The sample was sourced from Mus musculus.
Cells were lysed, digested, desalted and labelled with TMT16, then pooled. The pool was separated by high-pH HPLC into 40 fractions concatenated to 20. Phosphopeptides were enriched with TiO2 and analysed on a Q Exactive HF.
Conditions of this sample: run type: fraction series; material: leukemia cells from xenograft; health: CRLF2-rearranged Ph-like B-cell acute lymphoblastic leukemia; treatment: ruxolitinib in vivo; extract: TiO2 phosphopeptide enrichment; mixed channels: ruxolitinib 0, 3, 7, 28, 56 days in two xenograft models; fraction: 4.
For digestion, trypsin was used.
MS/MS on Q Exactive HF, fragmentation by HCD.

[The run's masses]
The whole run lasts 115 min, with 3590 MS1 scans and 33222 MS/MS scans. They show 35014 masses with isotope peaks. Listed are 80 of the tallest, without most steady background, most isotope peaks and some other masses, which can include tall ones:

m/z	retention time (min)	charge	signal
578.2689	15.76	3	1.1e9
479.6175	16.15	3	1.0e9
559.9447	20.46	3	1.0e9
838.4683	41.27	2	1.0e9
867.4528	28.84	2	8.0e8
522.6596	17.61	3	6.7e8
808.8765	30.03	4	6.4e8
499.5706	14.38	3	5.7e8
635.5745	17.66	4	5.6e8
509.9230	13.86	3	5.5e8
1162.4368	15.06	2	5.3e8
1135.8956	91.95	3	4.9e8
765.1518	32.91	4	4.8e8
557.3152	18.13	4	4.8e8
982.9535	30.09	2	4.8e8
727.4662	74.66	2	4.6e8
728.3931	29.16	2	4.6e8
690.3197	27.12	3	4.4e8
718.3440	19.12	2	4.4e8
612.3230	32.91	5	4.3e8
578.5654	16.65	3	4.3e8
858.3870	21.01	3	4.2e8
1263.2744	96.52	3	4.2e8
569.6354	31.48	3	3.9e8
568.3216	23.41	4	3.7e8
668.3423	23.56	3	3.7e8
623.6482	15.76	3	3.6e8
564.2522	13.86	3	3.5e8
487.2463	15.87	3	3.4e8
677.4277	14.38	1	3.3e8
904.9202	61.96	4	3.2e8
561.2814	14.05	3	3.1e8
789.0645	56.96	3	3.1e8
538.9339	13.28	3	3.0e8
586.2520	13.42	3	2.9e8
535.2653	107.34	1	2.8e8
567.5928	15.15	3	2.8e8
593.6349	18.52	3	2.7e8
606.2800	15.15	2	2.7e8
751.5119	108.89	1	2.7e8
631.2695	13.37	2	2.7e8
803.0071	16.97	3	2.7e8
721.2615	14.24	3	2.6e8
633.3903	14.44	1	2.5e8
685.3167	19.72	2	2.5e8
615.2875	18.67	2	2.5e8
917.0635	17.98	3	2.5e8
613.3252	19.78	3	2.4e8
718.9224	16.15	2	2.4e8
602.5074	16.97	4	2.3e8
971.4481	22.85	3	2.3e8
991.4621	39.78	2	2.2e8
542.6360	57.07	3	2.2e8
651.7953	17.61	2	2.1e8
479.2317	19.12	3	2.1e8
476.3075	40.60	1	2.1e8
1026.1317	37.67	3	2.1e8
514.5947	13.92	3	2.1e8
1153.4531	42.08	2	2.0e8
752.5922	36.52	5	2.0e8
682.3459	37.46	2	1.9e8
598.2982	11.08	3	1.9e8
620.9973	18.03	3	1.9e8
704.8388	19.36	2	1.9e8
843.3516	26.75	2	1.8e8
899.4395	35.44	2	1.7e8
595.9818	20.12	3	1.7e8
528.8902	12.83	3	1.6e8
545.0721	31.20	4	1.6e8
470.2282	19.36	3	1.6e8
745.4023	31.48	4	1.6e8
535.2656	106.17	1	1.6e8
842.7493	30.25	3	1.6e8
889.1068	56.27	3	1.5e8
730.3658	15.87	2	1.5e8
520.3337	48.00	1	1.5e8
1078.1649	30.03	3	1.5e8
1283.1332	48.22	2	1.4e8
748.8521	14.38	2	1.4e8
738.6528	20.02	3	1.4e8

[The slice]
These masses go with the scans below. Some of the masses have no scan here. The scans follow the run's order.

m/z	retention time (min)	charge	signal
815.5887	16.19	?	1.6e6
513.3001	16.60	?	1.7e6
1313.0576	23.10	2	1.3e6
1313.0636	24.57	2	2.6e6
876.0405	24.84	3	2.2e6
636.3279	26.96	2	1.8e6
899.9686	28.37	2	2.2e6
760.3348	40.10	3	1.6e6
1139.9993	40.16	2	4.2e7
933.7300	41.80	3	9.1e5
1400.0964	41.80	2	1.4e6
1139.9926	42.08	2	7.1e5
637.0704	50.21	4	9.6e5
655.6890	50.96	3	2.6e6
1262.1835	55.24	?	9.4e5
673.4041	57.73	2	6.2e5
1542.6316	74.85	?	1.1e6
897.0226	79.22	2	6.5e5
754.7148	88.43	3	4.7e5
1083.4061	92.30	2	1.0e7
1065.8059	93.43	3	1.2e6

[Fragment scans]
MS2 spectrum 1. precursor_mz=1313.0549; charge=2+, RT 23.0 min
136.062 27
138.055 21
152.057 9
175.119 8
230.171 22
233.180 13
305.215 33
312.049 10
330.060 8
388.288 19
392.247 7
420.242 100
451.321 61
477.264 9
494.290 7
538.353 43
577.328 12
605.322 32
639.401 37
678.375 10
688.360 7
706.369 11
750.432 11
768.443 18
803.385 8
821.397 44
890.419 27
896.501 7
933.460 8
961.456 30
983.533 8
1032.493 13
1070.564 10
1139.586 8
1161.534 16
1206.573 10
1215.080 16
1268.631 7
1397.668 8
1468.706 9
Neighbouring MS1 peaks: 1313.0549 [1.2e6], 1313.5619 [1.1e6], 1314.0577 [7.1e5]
Matched peaks: 451.321 is y1 +K[TMTpro] | 538.353 is y2 +S | 639.401 is y3 +T | 768.443 is y4 +E | 896.501 is y5 +Q | 983.533 is y6 +S | 1070.564 is y7 +S | 420.242 is b1 +[TMTpro]-D | 477.264 is b2 +G | 605.322 is b3 +Q | 706.369 is b4 +T | 821.397 is b5 +D | 750.432 is y4-H2O | 1139.586 is y8-H3PO4 | 1268.631 is y9-H3PO4 | 1397.668 is y10-H3PO4 | 1468.706 is y11-H3PO4 | 688.360 is b4-H2O | 803.385 is b5-H2O | 890.419 is b6-H3PO4 | 961.456 is b7-H3PO4 | 1032.493 is b8-H3PO4 | 1161.534 is b9-H3PO4 | 392.247 is a1 | 577.328 is a3 | 678.375 is a4 | 305.215 is cleaved tag
Candidate sequences:
* [TMTpro]-DGQTDS[Phospho]AAEES[Phospho]SSQETSK[TMTpro] [85%]

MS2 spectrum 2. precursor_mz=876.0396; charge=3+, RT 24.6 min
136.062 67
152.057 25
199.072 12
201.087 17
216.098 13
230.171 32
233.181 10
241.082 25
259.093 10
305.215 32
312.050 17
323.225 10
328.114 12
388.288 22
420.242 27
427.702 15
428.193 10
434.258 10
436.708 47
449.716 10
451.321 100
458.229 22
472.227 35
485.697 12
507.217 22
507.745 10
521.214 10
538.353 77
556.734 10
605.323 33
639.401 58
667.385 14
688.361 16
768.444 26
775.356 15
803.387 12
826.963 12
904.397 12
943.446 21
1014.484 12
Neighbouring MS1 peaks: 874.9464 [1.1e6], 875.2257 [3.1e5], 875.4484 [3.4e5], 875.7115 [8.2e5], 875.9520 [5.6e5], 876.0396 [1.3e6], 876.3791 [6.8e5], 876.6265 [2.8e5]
Matched peaks: 451.321 is y1 +K[TMTpro] | 538.353 is y2 +S | 639.401 is y3 +T | 768.444 is y4 +E | 420.242 is b1 +[TMTpro]-D | 605.323 is b3 +GQ | 688.361 is b4-H3PO4 | 803.387 is b5-H3PO4 | 305.215 is cleaved tag
Candidate sequences:
* [TMTpro]-DGQT[Phospho]DS[Phospho]AAEESSSQETSK[TMTpro] isolated at M+1 [55%]
* [TMTpro]-DGQT[Phospho]DS[Phospho]AAEESSSQ[Deamidated]ETSK[TMTpro] [35%]
The extra dalton could be deamidation or an isotope peak.

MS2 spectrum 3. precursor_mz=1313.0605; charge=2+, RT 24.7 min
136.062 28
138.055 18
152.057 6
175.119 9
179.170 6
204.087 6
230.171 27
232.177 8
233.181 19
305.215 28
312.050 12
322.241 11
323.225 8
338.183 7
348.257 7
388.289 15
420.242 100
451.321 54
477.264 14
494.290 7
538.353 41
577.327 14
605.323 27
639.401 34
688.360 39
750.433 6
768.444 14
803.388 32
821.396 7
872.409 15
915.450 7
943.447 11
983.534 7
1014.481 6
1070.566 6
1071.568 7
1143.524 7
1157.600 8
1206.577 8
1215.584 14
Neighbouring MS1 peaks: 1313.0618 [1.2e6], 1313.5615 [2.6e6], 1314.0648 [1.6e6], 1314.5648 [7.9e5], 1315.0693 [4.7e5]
Same precursor as scan 1, but 2 min later. A modification may sit on another residue here, which would move the fragments between the two sites. The peaks in common include scan 1's b2, b3, y1, y2, y3, y4, y6 and y7.
Matched peaks: 451.321 is y1 +K[TMTpro] | 538.353 is y2 +S | 639.401 is y3 +T | 768.444 is y4 +E | 983.534 is y6 +SQ | 1070.566 is y7 +S | 1157.600 is y8 +S | 420.242 is b1 +[TMTpro]-D | 477.264 is b2 +G | 605.323 is b3 +Q | 750.433 is y4-H2O | 688.360 is b4-H3PO4 | 803.388 is b5-H3PO4 | 577.327 is a3 | 305.215 is cleaved tag | 1071.568 is y7 iso1
Candidate sequences:
* [TMTpro]-DGQT[Phospho]DS[Phospho]AAEESSSQETSK[TMTpro] [65%]
* [TMTpro]-DGQTDS[Phospho]AAEES[Phospho]SSQETSK[TMTpro] [30%]
The fragments leave the site open.

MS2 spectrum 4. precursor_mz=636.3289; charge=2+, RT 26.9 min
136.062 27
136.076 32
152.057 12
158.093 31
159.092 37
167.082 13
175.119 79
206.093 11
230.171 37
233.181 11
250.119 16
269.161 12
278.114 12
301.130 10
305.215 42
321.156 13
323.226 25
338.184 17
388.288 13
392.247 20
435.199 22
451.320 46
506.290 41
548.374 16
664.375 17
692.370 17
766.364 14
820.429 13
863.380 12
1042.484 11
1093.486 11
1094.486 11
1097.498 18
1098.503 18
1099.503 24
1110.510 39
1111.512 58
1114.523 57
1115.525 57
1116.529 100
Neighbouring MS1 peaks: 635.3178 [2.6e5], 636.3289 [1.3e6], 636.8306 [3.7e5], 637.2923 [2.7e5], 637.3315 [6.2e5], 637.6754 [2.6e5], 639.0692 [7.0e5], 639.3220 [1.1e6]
Matched peaks: 175.119 is y1 +R | 338.184 is y2 +Y | 766.364 is y5 +WQN | 392.247 is b1 +[TMTpro]-S | 506.290 is b2 +N | 692.370 is b3 +W | 820.429 is b4 +Q | 158.093 is y1-NH3 | 321.156 is y2-NH3 | 435.199 is y3-NH3 | 863.380 is y6-NH3 | 664.375 is a3 | 136.076 is immonium Y | 159.092 is immonium W | 305.215 is cleaved tag
Candidate sequences:
* [TMTpro]-SNWQNYR [99%]

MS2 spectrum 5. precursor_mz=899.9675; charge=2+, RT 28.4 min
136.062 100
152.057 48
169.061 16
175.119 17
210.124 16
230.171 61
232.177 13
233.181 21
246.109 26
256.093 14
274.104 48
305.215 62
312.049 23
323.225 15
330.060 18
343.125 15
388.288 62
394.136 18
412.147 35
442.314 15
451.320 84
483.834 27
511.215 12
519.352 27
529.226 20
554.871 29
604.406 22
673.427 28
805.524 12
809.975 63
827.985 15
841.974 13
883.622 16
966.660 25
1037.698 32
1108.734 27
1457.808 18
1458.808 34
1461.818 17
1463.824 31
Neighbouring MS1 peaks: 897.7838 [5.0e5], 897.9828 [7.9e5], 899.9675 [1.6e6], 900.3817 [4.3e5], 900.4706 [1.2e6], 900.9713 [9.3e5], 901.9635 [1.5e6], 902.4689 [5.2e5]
Matched peaks: 451.320 is y1 +K[TMTpro] | 883.622 is y2 +K[TMTpro] | 274.104 is b3 +[Acetyl]-SGS | 966.660 is y3-CH4SO | 1037.698 is y4-CH4SO | 1108.734 is y5-CH4SO | 169.061 is b2-H2O | 256.093 is b3-H2O | 343.125 is b4-H3PO4 | 529.226 is b6-H3PO4 | 246.109 is a3 | 305.215 is cleaved tag
Candidate sequences:
* [Acetyl]-SGSS[Phospho]SVAAM[Oxidation]K[TMTpro]K[TMTpro] [35%]
* [Acetyl]-SGSSS[Phospho]VAAM[Oxidation]K[TMTpro]K[TMTpro] [35%]
* [Acetyl]-S[Phospho]GSSSVAAM[Oxidation]K[TMTpro]K[TMTpro] [15%]
* [Acetyl]-SGS[Phospho]SSVAAM[Oxidation]K[TMTpro]K[TMTpro] [10%]
The fragments leave the site open.

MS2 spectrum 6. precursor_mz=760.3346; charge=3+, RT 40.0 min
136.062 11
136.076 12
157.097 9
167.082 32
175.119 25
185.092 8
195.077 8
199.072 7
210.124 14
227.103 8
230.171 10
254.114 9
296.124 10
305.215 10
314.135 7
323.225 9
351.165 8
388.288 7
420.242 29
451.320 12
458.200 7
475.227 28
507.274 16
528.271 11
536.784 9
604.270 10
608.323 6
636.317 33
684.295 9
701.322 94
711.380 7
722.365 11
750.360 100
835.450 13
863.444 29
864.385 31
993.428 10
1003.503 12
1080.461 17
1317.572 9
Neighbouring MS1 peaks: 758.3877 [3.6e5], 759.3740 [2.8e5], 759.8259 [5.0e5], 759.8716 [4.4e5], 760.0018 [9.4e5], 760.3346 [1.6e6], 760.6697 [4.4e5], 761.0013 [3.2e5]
Matched peaks: 175.119 is y1 +R | 475.227 is y4 +NGE | 604.270 is y5 +E | 701.322 is y6 +P | 351.165 is y6²⁺ | 864.385 is y7 +Y | 993.428 is y8 +E | 1080.461 is y9 +S | 420.242 is b1 +[TMTpro]-D | 507.274 is b2 +S | 636.317 is b3 +E | 458.200 is y4-NH3 | 684.295 is y6-NH3 | 1317.572 is y12-H3PO4 | 608.323 is a3 | 157.097 is int. PS-CO | 167.082 is int. PS-H2O | 185.092 is int. PS | 227.103 is int. PE | 296.124 is int. PSE-H2O | 314.135 is int. PSE | 136.076 is immonium Y | 305.215 is cleaved tag
Candidate sequences:
* [TMTpro]-DSEDLAS[Phospho]PSEYPENGER [90%]

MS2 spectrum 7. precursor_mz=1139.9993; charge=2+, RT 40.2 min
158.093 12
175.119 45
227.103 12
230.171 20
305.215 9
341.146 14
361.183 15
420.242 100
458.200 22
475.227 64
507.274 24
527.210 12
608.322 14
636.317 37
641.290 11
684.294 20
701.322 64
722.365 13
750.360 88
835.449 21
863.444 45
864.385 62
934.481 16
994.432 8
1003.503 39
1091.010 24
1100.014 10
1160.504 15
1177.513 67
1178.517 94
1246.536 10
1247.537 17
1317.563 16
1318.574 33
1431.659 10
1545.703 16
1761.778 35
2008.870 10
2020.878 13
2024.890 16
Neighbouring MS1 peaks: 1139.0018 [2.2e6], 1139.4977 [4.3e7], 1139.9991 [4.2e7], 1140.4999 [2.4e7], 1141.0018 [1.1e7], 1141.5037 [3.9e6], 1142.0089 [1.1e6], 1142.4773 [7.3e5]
The same neutral mass as scan 6, in a different charge state and at about the same time. Recurring here: that scan's b1, b2, b3, y1, y4, y6 and y7.
Matched peaks: 175.119 is y1 +R | 361.183 is y3 +GE | 475.227 is y4 +N | 701.322 is y6 +PE | 864.385 is y7 +Y | 1177.513 is y10 +PSE | 420.242 is b1 +[TMTpro]-D | 507.274 is b2 +S | 636.317 is b3 +E | 158.093 is y1-NH3 | 458.200 is y4-NH3 | 684.294 is y6-NH3 | 1246.536 is y11-H3PO4 | 1317.563 is y12-H3PO4 | 608.322 is a3 | 1091.010 is prec-H3PO4²⁺ | 227.103 is int. PE | 341.146 is int. PEN | 527.210 is int. PENGE | 305.215 is cleaved tag | 1178.517 is y10 iso1
Candidate sequences:
* [TMTpro]-DSEDLAS[Phospho]PSEYPENGER [80%]

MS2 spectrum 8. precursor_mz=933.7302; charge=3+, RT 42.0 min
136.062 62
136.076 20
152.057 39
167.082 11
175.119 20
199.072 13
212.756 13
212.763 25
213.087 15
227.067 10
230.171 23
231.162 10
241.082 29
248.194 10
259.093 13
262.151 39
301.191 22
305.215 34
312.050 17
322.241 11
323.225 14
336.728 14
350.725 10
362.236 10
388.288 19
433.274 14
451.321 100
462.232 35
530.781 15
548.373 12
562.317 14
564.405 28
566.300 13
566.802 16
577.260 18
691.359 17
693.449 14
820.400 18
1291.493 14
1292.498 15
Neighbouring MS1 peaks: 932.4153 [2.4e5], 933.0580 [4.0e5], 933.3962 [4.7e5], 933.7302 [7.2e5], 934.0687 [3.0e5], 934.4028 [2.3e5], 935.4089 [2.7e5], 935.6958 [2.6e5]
Matched peaks: 451.321 is y1 +K[TMTpro] | 564.405 is y2 +I | 693.449 is y3 +E | 362.236 is b1 +[TMTpro]-G | 433.274 is b2 +A | 562.317 is b3 +E | 691.359 is b4 +E | 820.400 is b5 +E | 305.215 is cleaved tag
Candidate sequences:
* [TMTpro]-GAEEEEEEEDDDS[Phospho]EEEIK[TMTpro] [90%]

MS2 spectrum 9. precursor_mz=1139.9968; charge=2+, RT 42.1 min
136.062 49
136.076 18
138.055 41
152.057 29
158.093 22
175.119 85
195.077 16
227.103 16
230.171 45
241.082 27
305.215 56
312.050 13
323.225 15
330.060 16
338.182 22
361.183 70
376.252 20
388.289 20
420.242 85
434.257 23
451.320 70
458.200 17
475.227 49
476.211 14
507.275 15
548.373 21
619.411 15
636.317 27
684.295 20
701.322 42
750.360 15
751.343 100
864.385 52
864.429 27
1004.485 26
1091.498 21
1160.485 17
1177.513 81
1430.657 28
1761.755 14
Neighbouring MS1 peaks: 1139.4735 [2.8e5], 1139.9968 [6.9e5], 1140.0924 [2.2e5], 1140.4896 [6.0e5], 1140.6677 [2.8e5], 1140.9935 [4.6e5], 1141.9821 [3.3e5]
The same neutral mass as scan 6, in a different charge state, but 2 min later. The peaks in common include scan 6's b1, b2, b3, y1, y4, y6 and y7.
Matched peaks: 175.119 is y1 +R | 361.183 is y3 +GE | 475.227 is y4 +N | 701.322 is y6 +PE | 864.385 is y7 +Y | 1177.513 is y10 +PSE | 420.242 is b1 +[TMTpro]-D | 507.275 is b2 +S | 636.317 is b3 +E | 751.343 is b4 +D | 864.429 is b5 +L | 158.093 is y1-NH3 | 458.200 is y4-NH3 | 684.295 is y6-NH3 | 1160.485 is y10-NH3 | 1430.657 is y13-H3PO4 | 1761.755 is y16-H3PO4 | 1004.485 is b7-H3PO4 | 227.103 is int. PE | 136.076 is immonium Y | 305.215 is cleaved tag
Candidate sequences:
* [TMTpro]-DSEDLAS[Phospho]PSEYPENGER [90%]

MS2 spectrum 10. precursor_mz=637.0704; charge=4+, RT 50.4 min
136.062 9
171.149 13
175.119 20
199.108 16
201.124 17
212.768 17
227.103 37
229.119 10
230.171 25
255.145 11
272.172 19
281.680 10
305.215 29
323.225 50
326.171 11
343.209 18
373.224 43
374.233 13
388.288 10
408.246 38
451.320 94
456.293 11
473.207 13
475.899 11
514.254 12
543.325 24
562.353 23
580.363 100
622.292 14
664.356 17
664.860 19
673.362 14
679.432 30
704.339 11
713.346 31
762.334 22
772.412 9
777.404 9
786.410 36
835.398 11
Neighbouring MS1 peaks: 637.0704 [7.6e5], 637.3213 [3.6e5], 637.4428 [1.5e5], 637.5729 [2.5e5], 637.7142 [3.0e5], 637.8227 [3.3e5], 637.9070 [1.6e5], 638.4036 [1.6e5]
Matched peaks: 451.320 is y1 +K[TMTpro] | 580.363 is y2 +E | 679.432 is y3 +V | 562.353 is y2-H2O | 281.680 is y2-H2O²⁺ | 514.254 is b6-H3PO4²⁺ | 622.292 is b8-H3PO4²⁺ | 762.334 is b10-H2O²⁺ | 835.398 is b12-H3PO4²⁺ | 326.171 is int. PEV | 305.215 is cleaved tag
Candidate sequences:
* [TMTpro]-S[Phospho]SRRSS[Phospho]SELSPEVVEK[TMTpro] [25%]
* [TMTpro]-S[Phospho]S[Phospho]RRSSSELSPEVVEK[TMTpro] [20%]
* [TMTpro]-S[Phospho]SRRS[Phospho]SSELSPEVVEK[TMTpro] [20%]
* [TMTpro]-SS[Phospho]RRSS[Phospho]SELSPEVVEK[TMTpro] [5%]
The fragments leave the site open.

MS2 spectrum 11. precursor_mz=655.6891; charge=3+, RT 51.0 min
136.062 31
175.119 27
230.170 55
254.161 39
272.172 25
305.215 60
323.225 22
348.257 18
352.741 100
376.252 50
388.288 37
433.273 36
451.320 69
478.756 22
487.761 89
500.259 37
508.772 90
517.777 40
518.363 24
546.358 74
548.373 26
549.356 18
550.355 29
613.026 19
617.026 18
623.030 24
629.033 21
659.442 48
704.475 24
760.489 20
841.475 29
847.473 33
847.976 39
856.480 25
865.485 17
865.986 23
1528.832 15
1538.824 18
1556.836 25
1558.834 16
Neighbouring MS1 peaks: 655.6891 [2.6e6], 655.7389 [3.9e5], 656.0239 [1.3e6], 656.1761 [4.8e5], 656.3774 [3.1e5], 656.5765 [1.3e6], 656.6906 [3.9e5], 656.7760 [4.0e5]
Matched peaks: 451.320 is y1 +K[TMTpro] | 704.475 is y3 +PR | 352.741 is y3²⁺ | 376.252 is b1 +[TMTpro]-A | 433.273 is b2 +G | 546.358 is b3 +L | 659.442 is b4 +L | 760.489 is b5 +T | 348.257 is a1 | 518.363 is a3 | 623.030 is prec-H3PO4³⁺ | 305.215 is cleaved tag
Candidate sequences:
* [TMTpro]-AGLLTSC[Carbamidomethyl]SS[Phospho]PRK[TMTpro] [90%]
* [TMTpro]-AGLLTSC[Carbamidomethyl]S[Phospho]SPRK[TMTpro] [5%]
The fragments leave the site open.

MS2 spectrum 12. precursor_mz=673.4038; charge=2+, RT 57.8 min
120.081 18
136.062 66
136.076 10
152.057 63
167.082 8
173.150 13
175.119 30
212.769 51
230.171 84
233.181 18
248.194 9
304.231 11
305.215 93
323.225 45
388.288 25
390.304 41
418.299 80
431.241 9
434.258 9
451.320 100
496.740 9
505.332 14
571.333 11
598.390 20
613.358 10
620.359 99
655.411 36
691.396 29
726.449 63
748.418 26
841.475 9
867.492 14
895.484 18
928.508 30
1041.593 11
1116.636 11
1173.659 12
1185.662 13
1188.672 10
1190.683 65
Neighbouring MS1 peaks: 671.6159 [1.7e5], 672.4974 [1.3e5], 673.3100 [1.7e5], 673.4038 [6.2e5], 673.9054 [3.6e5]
Matched peaks: 451.320 is y1 +K[TMTpro] | 598.390 is y2 +F | 655.411 is y3 +G | 726.449 is y4 +A | 841.475 is y5 +D | 928.508 is y6 +S | 418.299 is b1 +[TMTpro]-L | 505.332 is b2 +S | 620.359 is b3 +D | 691.396 is b4 +A | 748.418 is b5 +G | 895.484 is b6 +F | 390.304 is a1 | 867.492 is a6 | 120.081 is immonium F | 305.215 is cleaved tag
Candidate sequences:
* [TMTpro]-LSDAGFK[TMTpro] [99%]

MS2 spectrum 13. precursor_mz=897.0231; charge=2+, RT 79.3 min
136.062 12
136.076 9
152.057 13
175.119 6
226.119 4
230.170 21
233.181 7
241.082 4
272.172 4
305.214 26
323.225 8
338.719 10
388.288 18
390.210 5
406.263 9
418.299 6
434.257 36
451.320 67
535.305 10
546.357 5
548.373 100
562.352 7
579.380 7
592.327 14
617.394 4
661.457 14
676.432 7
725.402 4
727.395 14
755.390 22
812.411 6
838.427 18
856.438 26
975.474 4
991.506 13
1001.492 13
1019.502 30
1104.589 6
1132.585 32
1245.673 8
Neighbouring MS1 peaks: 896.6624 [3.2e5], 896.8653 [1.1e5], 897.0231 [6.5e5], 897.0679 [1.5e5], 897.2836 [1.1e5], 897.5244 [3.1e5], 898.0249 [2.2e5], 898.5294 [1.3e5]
Matched peaks: 451.320 is y1 +K[TMTpro] | 548.373 is y2 +P | 661.457 is y3 +L | 434.257 is b1 +[TMTpro]-E | 535.305 is b2 +T | 592.327 is b3 +G | 755.390 is b4 +Y | 856.438 is b5 +T | 1019.502 is b6 +Y | 1132.585 is b7 +I | 1245.673 is b8 +L | 838.427 is b5-H2O | 1001.492 is b6-H2O | 406.263 is a1 | 727.395 is a4 | 991.506 is a6 | 1104.589 is a7 | 136.076 is immonium Y | 305.214 is cleaved tag
Candidate sequences:
* [TMTpro]-ETGYTYILPK[TMTpro] [99%]

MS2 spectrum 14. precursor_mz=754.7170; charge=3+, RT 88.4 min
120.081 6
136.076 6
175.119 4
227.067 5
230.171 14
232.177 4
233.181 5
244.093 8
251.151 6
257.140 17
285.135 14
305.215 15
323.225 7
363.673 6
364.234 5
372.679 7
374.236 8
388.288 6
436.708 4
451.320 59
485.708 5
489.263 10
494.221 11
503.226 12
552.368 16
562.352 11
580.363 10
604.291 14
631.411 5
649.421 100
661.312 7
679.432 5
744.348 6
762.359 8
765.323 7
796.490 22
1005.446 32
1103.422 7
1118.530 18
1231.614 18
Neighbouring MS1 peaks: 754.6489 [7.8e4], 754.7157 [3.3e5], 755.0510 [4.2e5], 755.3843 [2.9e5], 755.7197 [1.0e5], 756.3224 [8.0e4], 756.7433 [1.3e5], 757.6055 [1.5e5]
Matched peaks: 451.320 is y1 +K[TMTpro] | 552.368 is y2 +T | 649.421 is y3 +P | 796.490 is y4 +F | 580.363 is y7²⁺ +LLH | 1103.422 is b7 | 631.411 is y3-H2O | 489.263 is b2-H3PO4 | 604.291 is b3-H3PO4 | 661.312 is b4-H3PO4 | 762.359 is b5-H3PO4 | 1005.446 is b7-H3PO4 | 1118.530 is b8-H3PO4 | 1231.614 is b9-H3PO4 | 244.093 is int. QD | 251.151 is int. LH | 257.140 is int. HF-CO | 285.135 is int. HF | 364.234 is int. LLH | 120.081 is immonium F | 305.215 is cleaved tag
Candidate sequences:
* [TMTpro]-S[Phospho]DDGTQDLLHFPTK[TMTpro] [99%]

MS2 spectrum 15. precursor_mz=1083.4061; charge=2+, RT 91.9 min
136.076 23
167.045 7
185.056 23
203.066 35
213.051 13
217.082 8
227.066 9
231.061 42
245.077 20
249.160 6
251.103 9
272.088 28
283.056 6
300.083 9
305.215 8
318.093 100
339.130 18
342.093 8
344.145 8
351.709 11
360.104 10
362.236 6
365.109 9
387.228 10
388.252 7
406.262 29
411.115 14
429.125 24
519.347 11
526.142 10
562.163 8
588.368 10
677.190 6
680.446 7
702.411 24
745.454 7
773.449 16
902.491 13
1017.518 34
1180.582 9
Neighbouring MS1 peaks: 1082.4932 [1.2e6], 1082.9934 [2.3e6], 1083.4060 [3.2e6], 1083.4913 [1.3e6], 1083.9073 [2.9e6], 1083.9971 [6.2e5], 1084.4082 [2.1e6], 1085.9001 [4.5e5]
Matched peaks: 406.262 is b1 +[TMTpro]-T | 519.347 is b2 +L | 203.066 is y2-H3PO4 | 318.093 is y3-H3PO4 | 562.163 is y5-H3PO4 | 677.190 is y6-H3PO4 | 588.368 is b3-H3PO4 | 702.411 is b4-H3PO4 | 773.449 is b5-H3PO4 | 902.491 is b6-H3PO4 | 1017.518 is b7-H3PO4 | 1180.582 is b8-H3PO4 | 217.082 is int. ED-CO | 227.066 is int. ED-H2O | 231.061 is int. DD | 245.077 is int. ED | 342.093 is int. DDE-H2O | 344.145 is int. LDD | 360.104 is int. DDE | 136.076 is immonium Y | 305.215 is cleaved tag
Candidate sequences:
* [TMTpro]-TLS[Phospho]NAEDYLDDEDS[Phospho]D [99%]

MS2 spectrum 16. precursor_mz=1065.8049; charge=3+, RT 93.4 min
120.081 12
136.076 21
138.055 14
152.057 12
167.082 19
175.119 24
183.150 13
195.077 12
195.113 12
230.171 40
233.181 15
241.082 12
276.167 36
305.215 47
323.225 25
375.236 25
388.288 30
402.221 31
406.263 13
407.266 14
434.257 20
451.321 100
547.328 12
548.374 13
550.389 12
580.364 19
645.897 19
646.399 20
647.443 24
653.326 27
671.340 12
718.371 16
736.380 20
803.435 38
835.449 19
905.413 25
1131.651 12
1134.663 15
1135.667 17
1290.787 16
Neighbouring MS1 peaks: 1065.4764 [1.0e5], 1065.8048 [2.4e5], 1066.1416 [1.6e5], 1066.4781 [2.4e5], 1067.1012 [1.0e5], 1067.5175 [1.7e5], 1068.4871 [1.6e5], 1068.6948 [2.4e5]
Matched peaks: 175.119 is y1 +R | 375.236 is y3 +LS | 653.326 is y5 +YD | 905.413 is y7 +HD | 803.435 is b5-H3PO4 | 402.221 is b5-H3PO4²⁺ | 136.076 is immonium Y | 305.215 is cleaved tag
Candidate sequences:
* [TMTpro]-SGRDT[Phospho]PASVDS[Phospho]IPLEWDHDYDLSR [25%]
* [TMTpro]-SGRDT[Phospho]PAS[Phospho]VDSIPLEWDHDYDLSR [25%]
The fragments leave the site open.

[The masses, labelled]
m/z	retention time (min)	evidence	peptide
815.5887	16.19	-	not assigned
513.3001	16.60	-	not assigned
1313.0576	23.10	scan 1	[TMTpro]-DGQTDS[Phospho]AAEES[Phospho]SSQETSK[TMTpro]
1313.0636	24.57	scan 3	[TMTpro]-DGQT[Phospho]DS[Phospho]AAEESSSQETSK[TMTpro] (site uncertain)
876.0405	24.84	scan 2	[TMTpro]-DGQT[Phospho]DS[Phospho]AAEESSSQETSK[TMTpro] isolated at M+1 (uncertain)
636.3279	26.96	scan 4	[TMTpro]-SNWQNYR
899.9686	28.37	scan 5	[Acetyl]-SGSS[Phospho]SVAAM[Oxidation]K[TMTpro]K[TMTpro] (site uncertain)
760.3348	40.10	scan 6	[TMTpro]-DSEDLAS[Phospho]PSEYPENGER
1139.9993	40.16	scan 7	[TMTpro]-DSEDLAS[Phospho]PSEYPENGER (uncertain)
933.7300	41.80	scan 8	[TMTpro]-GAEEEEEEEDDDS[Phospho]EEEIK[TMTpro]
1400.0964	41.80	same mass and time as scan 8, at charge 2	[TMTpro]-GAEEEEEEEDDDS[Phospho]EEEIK[TMTpro]
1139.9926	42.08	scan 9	[TMTpro]-DSEDLAS[Phospho]PSEYPENGER
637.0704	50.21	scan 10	[TMTpro]-S[Phospho]SRRSS[Phospho]SELSPEVVEK[TMTpro] (only a guess)
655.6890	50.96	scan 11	[TMTpro]-AGLLTSC[Carbamidomethyl]SS[Phospho]PRK[TMTpro] (site uncertain)
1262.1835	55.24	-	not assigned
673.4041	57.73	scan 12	[TMTpro]-LSDAGFK[TMTpro]
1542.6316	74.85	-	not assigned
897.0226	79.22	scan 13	[TMTpro]-ETGYTYILPK[TMTpro]
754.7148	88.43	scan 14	[TMTpro]-S[Phospho]DDGTQDLLHFPTK[TMTpro]
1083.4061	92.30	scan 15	[TMTpro]-TLS[Phospho]NAEDYLDDEDS[Phospho]D
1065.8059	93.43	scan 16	[TMTpro]-SGRDT[Phospho]PASVDS[Phospho]IPLEWDHDYDLSR (only a guess)